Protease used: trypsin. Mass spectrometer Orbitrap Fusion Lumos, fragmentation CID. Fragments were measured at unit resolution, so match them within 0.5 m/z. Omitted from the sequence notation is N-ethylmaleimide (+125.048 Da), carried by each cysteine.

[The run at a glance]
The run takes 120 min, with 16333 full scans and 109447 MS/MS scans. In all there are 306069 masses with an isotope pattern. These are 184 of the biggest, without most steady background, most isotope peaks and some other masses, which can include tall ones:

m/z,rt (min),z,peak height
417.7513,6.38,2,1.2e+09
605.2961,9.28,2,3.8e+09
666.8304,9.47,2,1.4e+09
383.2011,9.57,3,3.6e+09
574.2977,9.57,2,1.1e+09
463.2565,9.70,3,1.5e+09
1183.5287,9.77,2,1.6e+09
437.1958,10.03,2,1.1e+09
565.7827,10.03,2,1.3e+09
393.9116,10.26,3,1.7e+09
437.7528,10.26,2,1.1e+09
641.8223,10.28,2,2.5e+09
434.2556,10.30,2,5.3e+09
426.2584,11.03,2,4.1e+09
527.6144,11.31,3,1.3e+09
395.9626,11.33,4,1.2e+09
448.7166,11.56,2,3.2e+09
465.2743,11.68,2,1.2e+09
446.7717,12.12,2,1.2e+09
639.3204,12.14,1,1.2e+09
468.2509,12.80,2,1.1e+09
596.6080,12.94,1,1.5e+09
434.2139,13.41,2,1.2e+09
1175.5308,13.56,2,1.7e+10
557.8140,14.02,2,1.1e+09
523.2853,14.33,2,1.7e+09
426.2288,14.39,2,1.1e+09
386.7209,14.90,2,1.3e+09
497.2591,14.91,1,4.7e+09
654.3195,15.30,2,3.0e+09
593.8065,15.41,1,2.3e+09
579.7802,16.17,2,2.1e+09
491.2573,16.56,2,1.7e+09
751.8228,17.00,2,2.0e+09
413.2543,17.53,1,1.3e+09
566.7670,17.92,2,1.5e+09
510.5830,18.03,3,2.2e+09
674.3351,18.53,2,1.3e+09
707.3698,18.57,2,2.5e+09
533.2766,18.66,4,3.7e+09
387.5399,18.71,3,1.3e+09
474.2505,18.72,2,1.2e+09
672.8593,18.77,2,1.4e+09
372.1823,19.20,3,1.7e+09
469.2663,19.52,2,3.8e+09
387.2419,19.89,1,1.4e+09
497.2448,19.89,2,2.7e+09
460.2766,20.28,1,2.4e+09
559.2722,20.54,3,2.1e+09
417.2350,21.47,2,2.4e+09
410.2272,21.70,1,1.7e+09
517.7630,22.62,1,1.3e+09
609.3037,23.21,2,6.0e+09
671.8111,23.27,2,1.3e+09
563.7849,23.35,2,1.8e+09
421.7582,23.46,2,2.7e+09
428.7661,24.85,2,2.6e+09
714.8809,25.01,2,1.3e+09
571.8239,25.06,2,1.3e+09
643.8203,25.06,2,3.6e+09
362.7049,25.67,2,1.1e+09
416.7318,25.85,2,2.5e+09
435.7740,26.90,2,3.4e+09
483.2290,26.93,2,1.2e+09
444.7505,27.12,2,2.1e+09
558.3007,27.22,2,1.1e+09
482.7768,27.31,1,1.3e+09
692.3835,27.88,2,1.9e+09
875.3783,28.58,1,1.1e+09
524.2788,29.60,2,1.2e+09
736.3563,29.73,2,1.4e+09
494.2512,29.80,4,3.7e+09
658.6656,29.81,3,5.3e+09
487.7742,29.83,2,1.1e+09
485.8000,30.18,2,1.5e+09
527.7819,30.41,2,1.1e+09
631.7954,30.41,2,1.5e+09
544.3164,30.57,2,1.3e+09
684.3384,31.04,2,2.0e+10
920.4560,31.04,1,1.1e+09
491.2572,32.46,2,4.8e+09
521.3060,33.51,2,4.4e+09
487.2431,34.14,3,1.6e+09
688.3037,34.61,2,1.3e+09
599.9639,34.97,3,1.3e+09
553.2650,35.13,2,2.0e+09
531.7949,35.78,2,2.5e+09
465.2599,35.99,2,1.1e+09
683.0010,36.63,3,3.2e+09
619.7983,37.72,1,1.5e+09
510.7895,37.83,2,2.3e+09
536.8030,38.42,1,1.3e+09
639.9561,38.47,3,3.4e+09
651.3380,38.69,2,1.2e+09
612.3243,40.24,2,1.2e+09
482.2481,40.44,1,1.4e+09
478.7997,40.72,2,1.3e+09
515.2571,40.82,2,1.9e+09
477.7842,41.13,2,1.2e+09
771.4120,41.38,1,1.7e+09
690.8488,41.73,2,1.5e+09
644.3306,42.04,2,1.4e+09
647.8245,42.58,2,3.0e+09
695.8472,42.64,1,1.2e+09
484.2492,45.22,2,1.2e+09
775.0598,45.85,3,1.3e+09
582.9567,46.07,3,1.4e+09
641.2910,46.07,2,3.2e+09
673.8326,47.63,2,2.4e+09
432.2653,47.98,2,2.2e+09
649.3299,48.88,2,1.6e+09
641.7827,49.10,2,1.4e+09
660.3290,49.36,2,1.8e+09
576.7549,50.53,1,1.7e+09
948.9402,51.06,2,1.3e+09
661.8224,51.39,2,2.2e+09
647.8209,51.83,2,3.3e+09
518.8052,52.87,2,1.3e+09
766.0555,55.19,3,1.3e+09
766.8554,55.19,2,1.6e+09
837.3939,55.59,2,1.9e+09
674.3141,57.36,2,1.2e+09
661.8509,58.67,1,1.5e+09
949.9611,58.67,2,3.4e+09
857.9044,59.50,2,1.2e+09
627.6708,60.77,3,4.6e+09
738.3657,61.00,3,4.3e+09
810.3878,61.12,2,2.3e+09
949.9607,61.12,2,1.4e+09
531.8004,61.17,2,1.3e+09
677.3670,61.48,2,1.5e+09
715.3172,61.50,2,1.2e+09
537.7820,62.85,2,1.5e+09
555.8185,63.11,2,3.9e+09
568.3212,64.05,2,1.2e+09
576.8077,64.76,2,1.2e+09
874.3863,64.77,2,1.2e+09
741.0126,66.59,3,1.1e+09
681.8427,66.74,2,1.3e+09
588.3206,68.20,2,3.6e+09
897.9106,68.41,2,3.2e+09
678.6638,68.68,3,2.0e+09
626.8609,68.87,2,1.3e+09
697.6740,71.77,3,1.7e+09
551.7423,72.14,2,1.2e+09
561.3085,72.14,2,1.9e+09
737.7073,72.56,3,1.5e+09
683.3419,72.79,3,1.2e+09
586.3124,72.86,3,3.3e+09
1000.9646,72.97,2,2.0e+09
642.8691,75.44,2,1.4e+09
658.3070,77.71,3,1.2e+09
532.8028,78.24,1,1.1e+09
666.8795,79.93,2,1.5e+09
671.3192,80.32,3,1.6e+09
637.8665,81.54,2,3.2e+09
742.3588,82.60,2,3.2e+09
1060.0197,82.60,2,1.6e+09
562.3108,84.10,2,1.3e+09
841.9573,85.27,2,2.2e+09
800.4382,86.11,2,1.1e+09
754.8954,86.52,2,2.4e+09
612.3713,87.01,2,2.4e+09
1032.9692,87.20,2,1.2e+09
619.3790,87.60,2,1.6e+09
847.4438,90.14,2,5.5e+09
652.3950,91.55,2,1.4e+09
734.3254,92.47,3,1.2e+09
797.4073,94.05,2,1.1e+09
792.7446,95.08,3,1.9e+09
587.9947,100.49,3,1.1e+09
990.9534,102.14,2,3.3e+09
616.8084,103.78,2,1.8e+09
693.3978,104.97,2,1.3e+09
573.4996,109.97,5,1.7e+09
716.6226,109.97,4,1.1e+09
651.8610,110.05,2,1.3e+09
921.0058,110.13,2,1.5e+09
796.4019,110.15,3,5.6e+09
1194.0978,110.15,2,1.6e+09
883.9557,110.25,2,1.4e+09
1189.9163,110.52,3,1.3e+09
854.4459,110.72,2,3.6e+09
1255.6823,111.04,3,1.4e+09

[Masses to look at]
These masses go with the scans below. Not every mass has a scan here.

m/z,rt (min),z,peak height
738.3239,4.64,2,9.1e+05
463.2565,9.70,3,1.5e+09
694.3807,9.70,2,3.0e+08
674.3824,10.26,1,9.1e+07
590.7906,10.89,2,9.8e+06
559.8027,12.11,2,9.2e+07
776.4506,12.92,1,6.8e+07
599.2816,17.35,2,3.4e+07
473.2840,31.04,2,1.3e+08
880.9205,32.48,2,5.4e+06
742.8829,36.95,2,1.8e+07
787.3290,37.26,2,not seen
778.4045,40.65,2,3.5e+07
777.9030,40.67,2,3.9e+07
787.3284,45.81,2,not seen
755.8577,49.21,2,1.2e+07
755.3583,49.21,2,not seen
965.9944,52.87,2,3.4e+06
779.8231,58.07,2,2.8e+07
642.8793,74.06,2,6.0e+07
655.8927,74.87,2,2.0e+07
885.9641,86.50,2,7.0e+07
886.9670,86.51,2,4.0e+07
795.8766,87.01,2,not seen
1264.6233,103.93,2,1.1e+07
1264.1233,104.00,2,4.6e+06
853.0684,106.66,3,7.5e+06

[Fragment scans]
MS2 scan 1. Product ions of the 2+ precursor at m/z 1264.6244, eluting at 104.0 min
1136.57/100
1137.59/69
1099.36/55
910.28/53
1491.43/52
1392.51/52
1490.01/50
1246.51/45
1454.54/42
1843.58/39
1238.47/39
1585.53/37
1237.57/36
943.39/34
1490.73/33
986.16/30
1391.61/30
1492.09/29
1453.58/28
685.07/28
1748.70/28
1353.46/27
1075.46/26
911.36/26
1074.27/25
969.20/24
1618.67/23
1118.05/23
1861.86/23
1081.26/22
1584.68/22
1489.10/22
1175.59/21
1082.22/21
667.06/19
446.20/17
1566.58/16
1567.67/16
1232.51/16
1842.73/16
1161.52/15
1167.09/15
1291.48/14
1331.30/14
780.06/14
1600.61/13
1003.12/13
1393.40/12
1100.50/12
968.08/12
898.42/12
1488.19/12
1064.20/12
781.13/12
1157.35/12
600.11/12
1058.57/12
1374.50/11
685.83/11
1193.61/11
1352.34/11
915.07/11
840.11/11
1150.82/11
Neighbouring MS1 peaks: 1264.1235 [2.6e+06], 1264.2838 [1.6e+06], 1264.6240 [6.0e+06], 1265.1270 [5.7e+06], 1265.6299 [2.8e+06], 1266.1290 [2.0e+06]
Top candidate: LYYQVLYMTDTPEPQPAALEGK at M+1 (prob. 0.95)
Labelled peaks:
1136.57 y11
1137.59 y11 isotope
910.28 y9
1237.57 y12
943.39 b7
1391.61 b11
1453.58 y14
685.07 y7
911.36 y9 isotope
1074.27 b8
1584.68 y15
1175.59 b9
667.06 b5
446.20 y4
1566.58 y15-18
1567.67 y15-18 isotope
1842.73 b15
1600.61 b13-17
1157.35 b9-18
1374.50 b11-17
1352.34 y13

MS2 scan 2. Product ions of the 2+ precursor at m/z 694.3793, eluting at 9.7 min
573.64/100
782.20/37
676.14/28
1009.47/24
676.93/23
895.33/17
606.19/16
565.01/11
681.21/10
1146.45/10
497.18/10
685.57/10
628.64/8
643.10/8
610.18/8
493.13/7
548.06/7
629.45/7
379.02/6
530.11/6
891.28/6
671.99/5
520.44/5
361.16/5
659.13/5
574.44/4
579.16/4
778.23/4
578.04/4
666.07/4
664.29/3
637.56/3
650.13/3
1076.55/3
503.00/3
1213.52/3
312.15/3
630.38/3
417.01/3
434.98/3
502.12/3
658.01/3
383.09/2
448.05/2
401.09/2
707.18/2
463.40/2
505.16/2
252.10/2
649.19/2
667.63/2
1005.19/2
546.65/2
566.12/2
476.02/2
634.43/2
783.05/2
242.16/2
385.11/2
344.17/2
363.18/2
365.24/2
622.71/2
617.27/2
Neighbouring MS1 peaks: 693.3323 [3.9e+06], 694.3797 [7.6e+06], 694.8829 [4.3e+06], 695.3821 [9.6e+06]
Top candidate: IQHNITALNAHR (prob. 0.99)
Labelled peaks:
573.64 y10^2+
782.20 y7
1009.47 y9
895.33 y8
606.19 b5
681.21 y6
1146.45 y10
497.18 y4
628.64 y11-18^2+
610.18 y5
493.13 b4
379.02 b3
891.28 b8
361.16 b3-18
778.23 b7
664.29 y6-17
1076.55 b10
1213.52 b11
312.15 y2
383.09 y3
707.18 b6
505.16 y9^2+
783.05 y7 isotope

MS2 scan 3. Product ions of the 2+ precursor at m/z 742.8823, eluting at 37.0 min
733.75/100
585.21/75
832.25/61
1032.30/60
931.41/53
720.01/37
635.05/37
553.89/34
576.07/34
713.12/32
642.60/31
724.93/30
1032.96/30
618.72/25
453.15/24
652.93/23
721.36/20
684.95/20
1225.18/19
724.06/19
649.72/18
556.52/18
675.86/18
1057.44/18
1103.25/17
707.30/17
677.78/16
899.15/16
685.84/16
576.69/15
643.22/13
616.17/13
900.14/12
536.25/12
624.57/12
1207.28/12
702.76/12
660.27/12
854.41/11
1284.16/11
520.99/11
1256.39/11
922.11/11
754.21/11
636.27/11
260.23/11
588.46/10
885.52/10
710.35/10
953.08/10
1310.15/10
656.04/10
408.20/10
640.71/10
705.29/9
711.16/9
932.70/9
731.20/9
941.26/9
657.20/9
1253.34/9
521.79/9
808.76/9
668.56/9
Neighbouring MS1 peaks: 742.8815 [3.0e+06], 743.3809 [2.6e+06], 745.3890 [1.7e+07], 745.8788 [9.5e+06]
Top candidate: DAEHTVTASEAILK (prob. 0.99)
Labelled peaks:
733.75 p-18^2+
585.21 y11^2+
832.25 y8
1032.30 y10
931.41 y9
635.05 b6-18
553.89 b5
453.15 b4
652.93 b6
1225.18 b12
649.72 y12^2+
643.22 y6-17
1207.28 b12-18
660.27 y6
754.21 b7
731.20 y7

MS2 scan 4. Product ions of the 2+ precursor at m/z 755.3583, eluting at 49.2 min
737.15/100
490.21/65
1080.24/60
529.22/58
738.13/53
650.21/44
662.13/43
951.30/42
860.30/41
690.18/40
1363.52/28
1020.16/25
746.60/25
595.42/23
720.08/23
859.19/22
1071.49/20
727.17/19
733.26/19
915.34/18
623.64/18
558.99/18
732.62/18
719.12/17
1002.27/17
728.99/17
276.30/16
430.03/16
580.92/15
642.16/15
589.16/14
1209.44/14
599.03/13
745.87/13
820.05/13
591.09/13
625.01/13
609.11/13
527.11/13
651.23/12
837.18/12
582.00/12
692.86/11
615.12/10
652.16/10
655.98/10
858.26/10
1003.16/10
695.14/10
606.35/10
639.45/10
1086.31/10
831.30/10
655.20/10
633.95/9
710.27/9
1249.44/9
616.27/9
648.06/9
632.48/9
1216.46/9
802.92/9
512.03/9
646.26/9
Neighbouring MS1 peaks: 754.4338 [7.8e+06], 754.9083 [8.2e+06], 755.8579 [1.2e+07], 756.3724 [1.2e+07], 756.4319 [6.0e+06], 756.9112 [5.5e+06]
Top candidate: DANEENFTVTIEK (prob. 0.99)
Labelled peaks:
490.21 y4
1080.24 y9
662.13 y11^2+
951.30 y8
690.18 y6
1363.52 b12
1020.16 b9
558.99 b5
1002.27 b9-18
430.03 b4
589.16 y5
1209.44 y10
820.05 b7
837.18 y7
655.98 b6-17
1003.16 b9-18 isotope
1216.46 b11-18

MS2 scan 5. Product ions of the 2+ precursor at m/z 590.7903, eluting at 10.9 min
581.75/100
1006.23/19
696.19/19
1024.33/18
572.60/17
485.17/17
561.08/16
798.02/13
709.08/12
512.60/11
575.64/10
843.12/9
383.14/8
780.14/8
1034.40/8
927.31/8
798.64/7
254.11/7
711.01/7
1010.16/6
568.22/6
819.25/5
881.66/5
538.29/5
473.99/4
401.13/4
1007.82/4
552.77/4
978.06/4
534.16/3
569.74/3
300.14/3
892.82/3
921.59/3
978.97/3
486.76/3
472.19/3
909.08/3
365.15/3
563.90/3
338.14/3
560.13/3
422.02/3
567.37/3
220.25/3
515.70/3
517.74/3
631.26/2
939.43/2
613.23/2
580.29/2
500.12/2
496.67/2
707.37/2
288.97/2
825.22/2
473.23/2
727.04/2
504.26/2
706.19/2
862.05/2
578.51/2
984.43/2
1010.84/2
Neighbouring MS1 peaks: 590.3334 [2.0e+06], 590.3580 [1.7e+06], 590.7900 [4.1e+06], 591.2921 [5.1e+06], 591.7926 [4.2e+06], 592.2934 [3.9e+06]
Top candidate: RPESPEFYR (prob. 0.99)
Labelled peaks:
581.75 p-18^2+
1006.23 b8
696.19 b6
1024.33 y8
485.17 y3
798.02 y6
512.60 y8^2+
843.12 b7
383.14 b3
780.14 y6-18
927.31 y7
254.11 b2
365.15 b3-18
338.14 y2
825.22 b7-18

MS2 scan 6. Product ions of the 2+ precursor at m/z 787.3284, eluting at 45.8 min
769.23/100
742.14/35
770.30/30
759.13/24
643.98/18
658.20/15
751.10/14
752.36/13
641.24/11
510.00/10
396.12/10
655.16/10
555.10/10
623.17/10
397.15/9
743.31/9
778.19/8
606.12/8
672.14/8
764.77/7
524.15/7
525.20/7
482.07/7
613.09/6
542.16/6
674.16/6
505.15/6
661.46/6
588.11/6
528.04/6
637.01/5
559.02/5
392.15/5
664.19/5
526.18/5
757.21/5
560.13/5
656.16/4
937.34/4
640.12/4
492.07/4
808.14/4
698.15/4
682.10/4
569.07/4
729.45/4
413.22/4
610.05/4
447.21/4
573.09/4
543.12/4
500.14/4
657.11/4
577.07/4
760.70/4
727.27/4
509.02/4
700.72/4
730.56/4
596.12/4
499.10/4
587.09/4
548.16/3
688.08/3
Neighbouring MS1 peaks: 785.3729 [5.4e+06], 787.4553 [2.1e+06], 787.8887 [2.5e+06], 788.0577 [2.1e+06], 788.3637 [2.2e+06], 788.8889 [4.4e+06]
Top candidate: DMQDM(+15.99)EFTVQEGK (prob. 0.80) / DM(+15.99)QDMEFTVQEGK (prob. 0.10)
Localization is not certain.
Labelled peaks under the best match:
778.19 p-18^2+

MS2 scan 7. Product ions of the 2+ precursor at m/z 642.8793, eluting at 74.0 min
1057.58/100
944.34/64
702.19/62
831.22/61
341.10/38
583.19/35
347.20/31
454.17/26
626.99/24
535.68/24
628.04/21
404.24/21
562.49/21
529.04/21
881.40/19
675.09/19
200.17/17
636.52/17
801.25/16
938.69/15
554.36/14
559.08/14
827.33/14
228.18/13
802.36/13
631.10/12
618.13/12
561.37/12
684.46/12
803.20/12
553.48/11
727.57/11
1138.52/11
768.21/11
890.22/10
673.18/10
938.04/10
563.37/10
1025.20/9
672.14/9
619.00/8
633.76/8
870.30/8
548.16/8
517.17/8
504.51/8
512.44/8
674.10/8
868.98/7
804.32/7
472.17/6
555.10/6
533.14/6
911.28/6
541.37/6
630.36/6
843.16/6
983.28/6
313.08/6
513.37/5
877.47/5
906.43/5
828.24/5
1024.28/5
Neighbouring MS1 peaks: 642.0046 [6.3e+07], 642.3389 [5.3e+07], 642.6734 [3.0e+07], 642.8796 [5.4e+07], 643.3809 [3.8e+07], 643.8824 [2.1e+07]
Top candidate: NILLEGQLGSLK (prob. 0.99)
Labelled peaks:
1057.58 y10
944.34 y9
702.19 y7
831.22 y8
341.10 b3
583.19 b5
347.20 y3
454.17 b4
404.24 y4
881.40 b8
200.17 a2
228.18 b2
1138.52 b11
768.21 b7
633.76 p-18^2+
517.17 y5
555.10 a5
313.08 a3

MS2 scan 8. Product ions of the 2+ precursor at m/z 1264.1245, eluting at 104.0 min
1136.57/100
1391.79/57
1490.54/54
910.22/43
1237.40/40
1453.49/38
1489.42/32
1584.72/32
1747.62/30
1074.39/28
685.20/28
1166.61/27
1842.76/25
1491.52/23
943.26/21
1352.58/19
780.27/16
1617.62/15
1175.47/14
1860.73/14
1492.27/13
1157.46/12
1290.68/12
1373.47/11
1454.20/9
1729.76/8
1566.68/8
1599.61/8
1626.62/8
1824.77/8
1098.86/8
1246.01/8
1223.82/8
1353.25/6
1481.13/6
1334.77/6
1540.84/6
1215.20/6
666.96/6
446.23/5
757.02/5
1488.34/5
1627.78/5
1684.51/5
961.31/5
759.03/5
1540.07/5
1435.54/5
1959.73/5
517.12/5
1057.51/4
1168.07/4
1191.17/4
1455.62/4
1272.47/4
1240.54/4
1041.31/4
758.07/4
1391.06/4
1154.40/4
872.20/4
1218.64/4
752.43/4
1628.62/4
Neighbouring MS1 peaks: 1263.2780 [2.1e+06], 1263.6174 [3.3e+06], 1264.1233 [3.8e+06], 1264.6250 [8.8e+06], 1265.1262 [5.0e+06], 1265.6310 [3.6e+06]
Top candidate: LYYQVLYMTDTPEPQPAALEGK (prob. 0.99)
Labelled peaks:
1136.57 y11
1391.79 b11
910.22 y9
1237.40 y12
1453.49 y14
1584.72 y15
1747.62 y16
1074.39 b8
685.20 y7
1842.76 b15
943.26 b7
1352.58 y13
780.27 b6
1617.62 b13
1175.47 b9
1860.73 y17
1157.46 b9-18
1290.68 b10
1373.47 b11-18
1729.76 y16-18
1566.68 y15-18
1599.61 b13-18
1824.77 b15-18
446.23 y4
1435.54 y14-18
1959.73 y18
517.12 y5
1057.51 b8-17
1272.47 b10-18
752.43 a6

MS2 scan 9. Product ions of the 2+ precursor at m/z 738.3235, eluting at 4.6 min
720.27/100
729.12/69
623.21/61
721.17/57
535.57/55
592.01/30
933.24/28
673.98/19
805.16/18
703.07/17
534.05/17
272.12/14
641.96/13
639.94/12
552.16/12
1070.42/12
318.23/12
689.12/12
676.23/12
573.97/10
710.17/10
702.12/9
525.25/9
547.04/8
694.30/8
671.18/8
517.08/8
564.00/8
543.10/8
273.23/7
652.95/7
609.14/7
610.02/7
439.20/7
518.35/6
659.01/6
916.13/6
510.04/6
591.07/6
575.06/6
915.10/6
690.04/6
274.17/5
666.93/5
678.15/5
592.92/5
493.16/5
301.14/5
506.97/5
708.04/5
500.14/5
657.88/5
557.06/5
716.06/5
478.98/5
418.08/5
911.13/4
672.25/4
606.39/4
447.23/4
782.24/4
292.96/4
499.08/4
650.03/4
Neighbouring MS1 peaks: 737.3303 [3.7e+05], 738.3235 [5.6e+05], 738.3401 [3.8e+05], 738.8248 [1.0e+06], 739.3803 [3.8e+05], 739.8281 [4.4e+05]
Top candidate: EYIHQEEENER (prob. 0.99)
Labelled peaks:
729.12 p-18^2+
535.57 y8^2+
592.01 y9^2+
933.24 y7
673.98 y10^2+
805.16 y6
1070.42 y8
676.23 y5
525.25 b4-18
547.04 y4
671.18 b5
543.10 b4
418.08 y3
911.13 b7-18
672.25 b5 isotope
782.24 b6-18
292.96 b2

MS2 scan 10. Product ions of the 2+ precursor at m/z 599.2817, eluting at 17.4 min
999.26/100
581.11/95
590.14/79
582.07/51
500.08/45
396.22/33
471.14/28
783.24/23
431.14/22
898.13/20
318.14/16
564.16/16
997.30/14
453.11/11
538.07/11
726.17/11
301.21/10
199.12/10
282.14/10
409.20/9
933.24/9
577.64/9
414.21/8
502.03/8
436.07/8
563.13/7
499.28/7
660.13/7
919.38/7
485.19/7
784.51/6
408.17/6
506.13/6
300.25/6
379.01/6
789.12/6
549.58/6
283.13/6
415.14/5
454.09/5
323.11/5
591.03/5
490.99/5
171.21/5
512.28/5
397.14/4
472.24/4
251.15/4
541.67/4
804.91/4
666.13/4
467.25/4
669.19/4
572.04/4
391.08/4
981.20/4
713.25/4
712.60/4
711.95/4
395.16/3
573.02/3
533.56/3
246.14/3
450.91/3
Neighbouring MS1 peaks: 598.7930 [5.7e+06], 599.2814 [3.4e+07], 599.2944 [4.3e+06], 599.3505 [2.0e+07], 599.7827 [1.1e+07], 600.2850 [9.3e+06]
Top candidate: VVTDGGMEYAR (prob. 0.99)
Labelled peaks:
999.26 y9
590.14 p-18^2+
500.08 y9^2+
783.24 y7
898.13 y8
538.07 y4
726.17 y6
199.12 b2
282.14 b3-18
409.20 y3
660.13 b7
300.25 b3
789.12 b8
669.19 y5
391.08 y3-18
981.20 y9-18
246.14 y2

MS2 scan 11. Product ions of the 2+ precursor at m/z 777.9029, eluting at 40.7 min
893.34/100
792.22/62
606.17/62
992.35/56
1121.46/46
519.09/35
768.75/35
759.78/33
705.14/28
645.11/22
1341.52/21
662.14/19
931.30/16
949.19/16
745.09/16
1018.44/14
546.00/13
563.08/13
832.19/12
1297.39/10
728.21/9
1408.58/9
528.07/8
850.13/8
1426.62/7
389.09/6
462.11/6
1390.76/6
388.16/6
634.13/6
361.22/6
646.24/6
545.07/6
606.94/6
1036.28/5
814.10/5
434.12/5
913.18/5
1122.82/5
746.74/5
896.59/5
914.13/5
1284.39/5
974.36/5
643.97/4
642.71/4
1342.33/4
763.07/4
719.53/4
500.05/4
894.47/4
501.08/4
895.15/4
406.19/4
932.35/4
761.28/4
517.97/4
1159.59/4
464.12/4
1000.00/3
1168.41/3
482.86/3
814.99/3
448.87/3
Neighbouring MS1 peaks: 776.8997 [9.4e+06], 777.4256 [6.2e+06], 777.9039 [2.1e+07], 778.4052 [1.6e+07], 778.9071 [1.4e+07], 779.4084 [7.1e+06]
Top candidate: VNGYEVTSVSGTTIK (prob. 0.99)
Labelled peaks:
893.34 y9
792.22 y8
606.17 y6
992.35 y10
1121.46 y11
519.09 y5
768.75 p-18^2+
705.14 y7
645.11 b6-17
1341.52 y13
662.14 b6
931.30 b9-18
949.19 b9
745.09 b7-18
1018.44 b10-18
546.00 b5-17
563.08 b5
832.19 b8-18
728.21 y14^2+
1408.58 b14
850.13 b8
462.11 y4
634.13 a6
361.22 y3
646.24 b6-17 isotope
545.07 b5-18
1036.28 b10
434.12 b4
974.36 y10-18
642.71 y12^2+
1342.33 y13 isotope
763.07 b7
894.47 y9 isotope
406.19 a4

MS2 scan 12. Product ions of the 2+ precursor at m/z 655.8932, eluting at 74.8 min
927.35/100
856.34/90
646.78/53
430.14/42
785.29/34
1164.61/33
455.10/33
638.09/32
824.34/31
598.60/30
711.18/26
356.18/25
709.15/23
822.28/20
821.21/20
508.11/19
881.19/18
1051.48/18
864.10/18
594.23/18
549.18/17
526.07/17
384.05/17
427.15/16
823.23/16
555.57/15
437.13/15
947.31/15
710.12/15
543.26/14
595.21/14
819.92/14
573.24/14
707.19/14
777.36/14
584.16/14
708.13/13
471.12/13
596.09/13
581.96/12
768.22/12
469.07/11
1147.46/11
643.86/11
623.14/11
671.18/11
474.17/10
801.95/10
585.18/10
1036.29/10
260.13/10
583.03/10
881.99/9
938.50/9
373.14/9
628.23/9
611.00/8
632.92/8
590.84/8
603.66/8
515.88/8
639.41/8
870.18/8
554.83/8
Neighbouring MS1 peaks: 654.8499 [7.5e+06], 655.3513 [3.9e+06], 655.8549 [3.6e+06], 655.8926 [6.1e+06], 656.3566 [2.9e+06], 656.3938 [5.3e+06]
Top candidate: GGVGLAANQLGLLK (prob. 0.99)
Labelled peaks:
927.35 y9
856.34 y8
646.78 p-18^2+
430.14 y4
785.29 y7
1164.61 b13
455.10 b6
598.60 y12^2+
508.11 b7-18
881.19 b10
1051.48 b12
549.18 y11^2+
526.07 b7
384.05 b5
427.15 a6
437.13 b6-18
543.26 y5
768.22 b9
1147.46 b13-17
623.14 b8-17
671.18 y6
260.13 y2
373.14 y3

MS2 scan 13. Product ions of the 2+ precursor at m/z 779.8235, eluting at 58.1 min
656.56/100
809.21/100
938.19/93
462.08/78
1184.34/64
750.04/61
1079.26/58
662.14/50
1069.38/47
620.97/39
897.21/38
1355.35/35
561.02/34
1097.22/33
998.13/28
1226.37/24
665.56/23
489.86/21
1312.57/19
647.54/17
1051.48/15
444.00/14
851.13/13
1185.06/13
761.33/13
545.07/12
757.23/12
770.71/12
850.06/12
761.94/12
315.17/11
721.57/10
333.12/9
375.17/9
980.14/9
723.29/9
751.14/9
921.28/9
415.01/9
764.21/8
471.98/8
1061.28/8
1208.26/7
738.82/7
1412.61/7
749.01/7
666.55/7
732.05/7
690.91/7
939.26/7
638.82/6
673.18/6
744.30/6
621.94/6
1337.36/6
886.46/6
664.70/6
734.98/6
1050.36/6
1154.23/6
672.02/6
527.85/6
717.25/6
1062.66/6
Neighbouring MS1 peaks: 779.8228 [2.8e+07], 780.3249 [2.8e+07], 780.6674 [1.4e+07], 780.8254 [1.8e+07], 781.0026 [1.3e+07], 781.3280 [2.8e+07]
Top candidate: DMQDMEFTVQ(+0.98)EGK (prob. 0.99)
Labelled peaks:
656.56 y11^2+
809.21 y7
938.19 y8
462.08 y4
1184.34 y10
750.04 b6
1079.26 b9-18
662.14 y6
1069.38 y9
620.97 b5
897.21 b7
1355.35 b11
561.02 y5
1097.22 b9
998.13 b8
1226.37 b10
489.86 b4
1312.57 y11
444.00 y4-18
770.71 p-18^2+
333.12 y3
980.14 b8-18
751.14 b6 isotope
921.28 y8-17
471.98 b4-18
1208.26 b10-18
732.05 b6-18
939.26 y8 isotope
621.94 b5 isotope
1337.36 b11-18

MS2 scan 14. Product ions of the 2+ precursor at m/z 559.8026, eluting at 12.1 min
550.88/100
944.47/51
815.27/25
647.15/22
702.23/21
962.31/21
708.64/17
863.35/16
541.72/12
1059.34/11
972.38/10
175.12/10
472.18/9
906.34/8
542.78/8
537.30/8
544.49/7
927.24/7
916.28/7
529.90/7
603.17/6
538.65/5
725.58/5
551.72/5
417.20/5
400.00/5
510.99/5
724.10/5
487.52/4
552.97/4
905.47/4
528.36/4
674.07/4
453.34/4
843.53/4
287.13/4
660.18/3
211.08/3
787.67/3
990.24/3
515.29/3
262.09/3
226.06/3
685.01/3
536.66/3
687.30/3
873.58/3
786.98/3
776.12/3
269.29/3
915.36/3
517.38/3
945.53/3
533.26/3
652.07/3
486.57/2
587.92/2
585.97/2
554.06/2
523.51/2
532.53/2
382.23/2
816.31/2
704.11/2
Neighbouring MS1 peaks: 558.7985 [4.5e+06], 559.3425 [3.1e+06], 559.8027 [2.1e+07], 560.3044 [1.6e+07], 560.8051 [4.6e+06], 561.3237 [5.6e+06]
Top candidate: RVSEMVIER (prob. 0.99)
Labelled peaks:
550.88 p-18^2+
944.47 b8
815.27 b7
647.15 y5
702.23 b6
962.31 y8
863.35 y7
175.12 y1
472.18 b4
603.17 b5
417.20 y3
287.13 y2-17
945.53 b8 isotope
816.31 b7 isotope

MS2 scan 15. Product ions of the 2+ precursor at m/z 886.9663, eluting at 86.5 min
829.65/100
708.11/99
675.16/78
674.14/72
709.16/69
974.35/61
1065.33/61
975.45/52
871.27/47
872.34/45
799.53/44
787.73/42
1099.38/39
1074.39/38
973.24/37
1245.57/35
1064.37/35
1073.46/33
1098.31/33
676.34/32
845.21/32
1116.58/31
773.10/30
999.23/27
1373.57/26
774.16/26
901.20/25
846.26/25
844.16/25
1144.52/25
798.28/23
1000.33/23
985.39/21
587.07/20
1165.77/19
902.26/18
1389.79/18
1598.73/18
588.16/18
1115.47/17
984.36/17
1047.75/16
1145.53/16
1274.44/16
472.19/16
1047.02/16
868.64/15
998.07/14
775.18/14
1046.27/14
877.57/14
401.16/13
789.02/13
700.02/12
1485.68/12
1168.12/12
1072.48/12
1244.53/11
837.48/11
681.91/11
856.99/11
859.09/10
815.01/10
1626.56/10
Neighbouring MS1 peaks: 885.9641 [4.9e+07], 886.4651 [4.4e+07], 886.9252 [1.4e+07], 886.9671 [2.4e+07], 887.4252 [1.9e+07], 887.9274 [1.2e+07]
Top candidate: VVGQDEAVEAVSDAIIR at M+2 (prob. 0.50) / VVGQ(+0.98)DEAVEAVSDAIIR at M+1 (prob. 0.25) / none of these (prob. 0.25)
Deamidation and a 13C precursor both add about 1 Da.
Labelled peaks under the best match:
674.14 y6
973.24 y9
773.10 y7
844.16 y8
798.28 b8
587.07 y5
472.19 y4
998.07 b10
877.57 p-17^2+
401.16 y3
1072.48 y10
681.91 b7-17

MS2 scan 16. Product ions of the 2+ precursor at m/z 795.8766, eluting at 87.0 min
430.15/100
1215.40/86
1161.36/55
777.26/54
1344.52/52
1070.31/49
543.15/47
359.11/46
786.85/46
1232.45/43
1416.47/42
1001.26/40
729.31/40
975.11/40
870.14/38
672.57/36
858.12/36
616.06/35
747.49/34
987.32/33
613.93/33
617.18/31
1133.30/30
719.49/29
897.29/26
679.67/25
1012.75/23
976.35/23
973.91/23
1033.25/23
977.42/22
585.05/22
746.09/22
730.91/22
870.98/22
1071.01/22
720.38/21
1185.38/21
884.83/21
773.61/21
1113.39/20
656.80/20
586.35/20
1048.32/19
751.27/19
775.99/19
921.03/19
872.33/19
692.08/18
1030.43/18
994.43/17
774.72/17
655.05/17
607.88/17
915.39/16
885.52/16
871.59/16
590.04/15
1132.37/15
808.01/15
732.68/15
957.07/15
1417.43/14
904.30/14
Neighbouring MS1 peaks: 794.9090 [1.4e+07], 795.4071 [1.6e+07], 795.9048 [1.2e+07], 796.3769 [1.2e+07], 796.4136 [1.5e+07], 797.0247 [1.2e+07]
Top candidate: VFECEEDAIAAIR (prob. 0.99)
Labelled peaks:
430.15 y4
1215.40 y10
1161.36 b9
1344.52 y11
543.15 y5
359.11 y3
786.85 p-18^2+
1232.45 b10
1416.47 b12
729.31 y7
672.57 y11^2+
987.32 y9
1048.32 b8
1417.43 b12 isotope

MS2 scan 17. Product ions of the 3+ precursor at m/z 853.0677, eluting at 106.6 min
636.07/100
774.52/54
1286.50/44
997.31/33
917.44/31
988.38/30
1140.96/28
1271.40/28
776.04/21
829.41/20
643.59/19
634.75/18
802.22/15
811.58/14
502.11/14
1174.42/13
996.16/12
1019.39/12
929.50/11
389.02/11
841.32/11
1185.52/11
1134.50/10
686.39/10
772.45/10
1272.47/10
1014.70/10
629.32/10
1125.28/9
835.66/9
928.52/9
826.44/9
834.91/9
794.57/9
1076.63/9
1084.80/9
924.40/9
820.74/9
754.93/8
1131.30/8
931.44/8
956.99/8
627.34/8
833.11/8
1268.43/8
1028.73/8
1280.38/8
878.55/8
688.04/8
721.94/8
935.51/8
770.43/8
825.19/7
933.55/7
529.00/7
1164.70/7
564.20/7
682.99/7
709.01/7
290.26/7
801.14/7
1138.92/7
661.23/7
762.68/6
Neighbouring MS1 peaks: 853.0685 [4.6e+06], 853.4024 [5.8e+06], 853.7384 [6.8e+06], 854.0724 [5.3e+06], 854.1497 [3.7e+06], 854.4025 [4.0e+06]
Top candidate: YLTLTHNCNTPWADNWLVDR (prob. 0.99)
Labelled peaks:
636.07 y10^2+
1286.50 b10
917.44 y7
988.38 y8
1140.96 y18^2+
1271.40 y10
643.59 b10^2+
634.75 b10-18^2+
802.22 y6
502.11 y4
1174.42 y9
1019.39 b16-18^2+
389.02 y3
1185.52 b9
1134.50 b18^2+
1272.47 y10 isotope
1084.80 b17^2+
820.74 b13^2+
627.34 y10-18^2+
1268.43 b10-18
878.55 b14^2+
935.51 b15^2+
825.19 b7-18
564.20 a5
290.26 y2

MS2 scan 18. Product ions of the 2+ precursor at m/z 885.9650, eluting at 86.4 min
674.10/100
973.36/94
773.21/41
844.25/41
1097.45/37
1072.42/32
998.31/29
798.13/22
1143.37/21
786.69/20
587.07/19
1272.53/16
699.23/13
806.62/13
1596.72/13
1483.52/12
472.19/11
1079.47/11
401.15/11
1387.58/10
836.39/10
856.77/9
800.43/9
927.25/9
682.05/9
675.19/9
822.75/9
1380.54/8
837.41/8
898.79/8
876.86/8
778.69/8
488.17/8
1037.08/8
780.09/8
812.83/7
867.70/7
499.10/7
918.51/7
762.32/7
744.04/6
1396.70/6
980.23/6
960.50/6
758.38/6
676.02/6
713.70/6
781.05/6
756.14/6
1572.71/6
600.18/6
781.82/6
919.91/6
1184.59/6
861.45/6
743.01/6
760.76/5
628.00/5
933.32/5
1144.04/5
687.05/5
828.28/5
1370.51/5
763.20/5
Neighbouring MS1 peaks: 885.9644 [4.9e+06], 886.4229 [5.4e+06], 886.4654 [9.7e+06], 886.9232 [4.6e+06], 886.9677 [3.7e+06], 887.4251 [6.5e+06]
Top candidate: VVGQDEAVEAVSDAIIR (prob. 0.99)
Labelled peaks:
674.10 y6
973.36 y9
773.21 y7
844.25 y8
1097.45 b11
1072.42 y10
998.31 b10
798.13 b8
1143.37 y11
786.69 y15^2+
587.07 y5
1272.53 y12
699.23 b7
1596.72 b16
1483.52 b15
472.19 y4
1079.47 b11-18
401.15 y3
1387.58 y13
836.39 y16^2+
927.25 b9
682.05 b7-17
675.19 y6 isotope
876.86 p-18^2+
780.09 b8-18
499.10 b5
980.23 b10-18
758.38 y14^2+
756.14 y7-17
1572.71 y15
600.18 a6
1184.59 b12
628.00 b6

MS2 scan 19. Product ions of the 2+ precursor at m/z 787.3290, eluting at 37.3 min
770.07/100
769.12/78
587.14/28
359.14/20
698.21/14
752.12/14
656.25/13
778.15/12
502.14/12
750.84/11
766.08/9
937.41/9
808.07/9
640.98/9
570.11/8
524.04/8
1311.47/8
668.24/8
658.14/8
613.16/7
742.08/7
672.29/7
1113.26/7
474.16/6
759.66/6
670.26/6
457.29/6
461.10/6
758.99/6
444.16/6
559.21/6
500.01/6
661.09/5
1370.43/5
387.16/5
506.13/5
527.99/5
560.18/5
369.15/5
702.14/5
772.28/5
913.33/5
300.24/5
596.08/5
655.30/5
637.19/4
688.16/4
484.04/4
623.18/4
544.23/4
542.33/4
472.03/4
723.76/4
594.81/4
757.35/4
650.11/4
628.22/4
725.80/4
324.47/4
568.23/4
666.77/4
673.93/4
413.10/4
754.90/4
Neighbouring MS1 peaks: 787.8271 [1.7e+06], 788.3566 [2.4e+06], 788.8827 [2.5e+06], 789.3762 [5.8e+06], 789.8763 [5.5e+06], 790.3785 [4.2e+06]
Top candidate: DM(+15.99)QDMEFTVQEGK (prob. 0.90)
Labelled peaks:
656.25 y11^2+
778.15 p-18^2+
766.08 b6
937.41 y8
1311.47 y11
1113.26 b9
461.10 y4
444.16 y4-17
1370.43 b11
506.13 b4
560.18 y5
637.19 b5

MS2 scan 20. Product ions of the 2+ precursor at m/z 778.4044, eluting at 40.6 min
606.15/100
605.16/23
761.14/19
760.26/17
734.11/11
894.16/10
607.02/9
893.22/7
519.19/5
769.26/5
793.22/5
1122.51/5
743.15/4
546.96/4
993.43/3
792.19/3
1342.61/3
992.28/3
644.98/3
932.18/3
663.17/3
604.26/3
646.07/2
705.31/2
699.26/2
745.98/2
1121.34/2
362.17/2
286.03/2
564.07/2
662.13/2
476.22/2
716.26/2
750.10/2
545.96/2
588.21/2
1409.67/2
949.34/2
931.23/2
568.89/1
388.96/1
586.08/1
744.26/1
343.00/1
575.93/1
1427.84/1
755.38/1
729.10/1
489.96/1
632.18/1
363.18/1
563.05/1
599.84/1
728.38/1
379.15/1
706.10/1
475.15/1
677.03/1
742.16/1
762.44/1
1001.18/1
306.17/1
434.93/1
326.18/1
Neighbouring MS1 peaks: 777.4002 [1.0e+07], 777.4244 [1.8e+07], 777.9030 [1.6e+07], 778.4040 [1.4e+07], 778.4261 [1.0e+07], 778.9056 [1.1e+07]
Top candidate: VNGYEVTSVSGTTIK at M+1 (prob. 0.98)
Labelled peaks:
606.15 y6
607.02 y6 isotope
893.22 y9
519.19 y5
792.19 y8
992.28 y10
644.98 b6-17
932.18 b9-17
705.31 y7
745.98 b7-17
1121.34 y11
662.13 b6

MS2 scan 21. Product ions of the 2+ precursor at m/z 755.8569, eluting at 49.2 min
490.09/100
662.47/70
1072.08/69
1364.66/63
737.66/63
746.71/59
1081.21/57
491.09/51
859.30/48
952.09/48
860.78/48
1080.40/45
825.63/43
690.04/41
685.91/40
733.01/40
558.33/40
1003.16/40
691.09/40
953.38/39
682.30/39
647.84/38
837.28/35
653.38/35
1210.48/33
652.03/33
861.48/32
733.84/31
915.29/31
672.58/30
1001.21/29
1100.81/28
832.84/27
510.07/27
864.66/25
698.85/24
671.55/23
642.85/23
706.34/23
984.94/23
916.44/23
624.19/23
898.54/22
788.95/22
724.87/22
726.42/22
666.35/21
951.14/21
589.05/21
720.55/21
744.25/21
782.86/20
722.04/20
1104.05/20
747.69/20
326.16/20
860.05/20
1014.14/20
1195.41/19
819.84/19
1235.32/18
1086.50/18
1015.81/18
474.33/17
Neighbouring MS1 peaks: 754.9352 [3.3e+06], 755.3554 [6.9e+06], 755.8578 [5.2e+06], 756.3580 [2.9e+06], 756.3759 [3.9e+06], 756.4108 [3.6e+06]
Top candidate: DANEENFTVTIEK at M+1 (prob. 0.95)
Labelled peaks:
490.09 y4
662.47 y11^2+
1080.40 y9
690.04 y6
837.28 y7
951.14 y8
589.05 y5

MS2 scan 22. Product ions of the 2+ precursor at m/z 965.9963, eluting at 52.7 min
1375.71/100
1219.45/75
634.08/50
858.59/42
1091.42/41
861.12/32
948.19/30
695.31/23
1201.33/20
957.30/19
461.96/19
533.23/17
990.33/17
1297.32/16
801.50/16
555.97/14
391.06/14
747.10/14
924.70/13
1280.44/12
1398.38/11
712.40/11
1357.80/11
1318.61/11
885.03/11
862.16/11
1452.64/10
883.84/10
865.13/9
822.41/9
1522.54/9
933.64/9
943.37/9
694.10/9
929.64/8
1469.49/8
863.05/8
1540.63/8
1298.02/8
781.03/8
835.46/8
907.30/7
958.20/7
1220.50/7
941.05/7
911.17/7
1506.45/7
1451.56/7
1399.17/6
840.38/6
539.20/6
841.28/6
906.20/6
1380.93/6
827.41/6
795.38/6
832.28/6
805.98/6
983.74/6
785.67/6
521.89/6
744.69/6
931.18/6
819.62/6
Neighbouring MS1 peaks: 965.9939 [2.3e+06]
Top candidate: TINNLGVQTENITAAESR (prob. 0.99)
Labelled peaks:
1375.71 y13
1219.45 y11
634.08 y6
858.59 y16^2+
1091.42 y10
861.12 y8
695.31 b7-17
461.96 y4
533.23 y5
990.33 y9
1297.32 b12
555.97 b5
391.06 y3
747.10 y7
1280.44 b12-17
1398.38 b13
712.40 b7
1318.61 y12
862.16 y8 isotope
1452.64 b14-17
822.41 b8-18
1522.54 b15-18
694.10 b7-18
1469.49 b14
1540.63 b15
1220.50 y11 isotope
1451.56 b14-18
840.38 b8
539.20 b5-17
744.69 y14^2+

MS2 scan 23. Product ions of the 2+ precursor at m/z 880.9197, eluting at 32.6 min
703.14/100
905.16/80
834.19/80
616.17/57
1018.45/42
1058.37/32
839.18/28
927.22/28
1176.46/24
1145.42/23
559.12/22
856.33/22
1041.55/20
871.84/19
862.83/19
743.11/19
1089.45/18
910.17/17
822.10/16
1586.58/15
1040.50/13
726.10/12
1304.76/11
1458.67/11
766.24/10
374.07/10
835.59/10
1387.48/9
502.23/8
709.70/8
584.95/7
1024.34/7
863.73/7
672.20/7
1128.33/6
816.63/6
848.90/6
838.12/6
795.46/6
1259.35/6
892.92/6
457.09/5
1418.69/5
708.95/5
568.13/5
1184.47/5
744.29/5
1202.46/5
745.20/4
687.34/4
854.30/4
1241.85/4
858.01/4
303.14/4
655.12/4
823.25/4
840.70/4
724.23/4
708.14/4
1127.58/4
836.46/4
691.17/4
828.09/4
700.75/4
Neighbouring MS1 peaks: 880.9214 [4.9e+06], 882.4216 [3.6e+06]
Top candidate: DNLNQSALAMSGGQAQR (prob. 0.99)
Labelled peaks:
703.14 y7
905.16 y9
834.19 y8
616.17 y6
1018.45 y10
1058.37 b10
839.18 b8-17
927.22 b9
1176.46 y12
1145.42 b11
559.12 y5
856.33 b8
871.84 p-18^2+
743.11 b7
1089.45 y11
910.17 b9-17
1586.58 b16
1040.50 b10-18
726.10 b7-17
1304.76 y13
1458.67 b15
766.24 y15^2+
374.07 y3
1387.48 b14
502.23 y4
709.70 y14^2+
584.95 b5
672.20 b6
1128.33 b11-17
1259.35 b13
457.09 b4
1418.69 y14
568.13 b5-17
1184.47 b12-18
744.29 b7 isotope
1202.46 b12
303.14 y2
655.12 b6-17
1127.58 b11-18

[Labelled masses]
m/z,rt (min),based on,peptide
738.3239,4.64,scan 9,EYIHQEEENER
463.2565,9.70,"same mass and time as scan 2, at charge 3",IQHNITALNAHR
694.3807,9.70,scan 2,IQHNITALNAHR
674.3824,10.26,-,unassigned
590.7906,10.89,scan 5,RPESPEFYR
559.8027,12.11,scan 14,RVSEMVIER
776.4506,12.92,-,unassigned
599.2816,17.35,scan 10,VVTDGGMEYAR
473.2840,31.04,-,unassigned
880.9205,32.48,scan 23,DNLNQSALAMSGGQAQR
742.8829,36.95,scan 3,DAEHTVTASEAILK
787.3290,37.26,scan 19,DM(+15.99)QDMEFTVQEGK
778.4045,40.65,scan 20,VNGYEVTSVSGTTIK at M+1
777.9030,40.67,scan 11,VNGYEVTSVSGTTIK
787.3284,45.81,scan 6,DMQDM(+15.99)EFTVQEGK (site uncertain)
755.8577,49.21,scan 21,DANEENFTVTIEK at M+1
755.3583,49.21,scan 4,DANEENFTVTIEK
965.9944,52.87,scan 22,TINNLGVQTENITAAESR
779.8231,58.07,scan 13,DMQDMEFTVQ(+0.98)EGK
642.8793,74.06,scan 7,NILLEGQLGSLK
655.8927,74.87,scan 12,GGVGLAANQLGLLK
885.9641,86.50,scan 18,VVGQDEAVEAVSDAIIR
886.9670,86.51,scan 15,VVGQDEAVEAVSDAIIR at M+2 (uncertain)
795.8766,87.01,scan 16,VFECEEDAIAAIR
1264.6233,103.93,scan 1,LYYQVLYMTDTPEPQPAALEGK at M+1
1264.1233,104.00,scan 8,LYYQVLYMTDTPEPQPAALEGK
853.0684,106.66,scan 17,YLTLTHNCNTPWADNWLVDR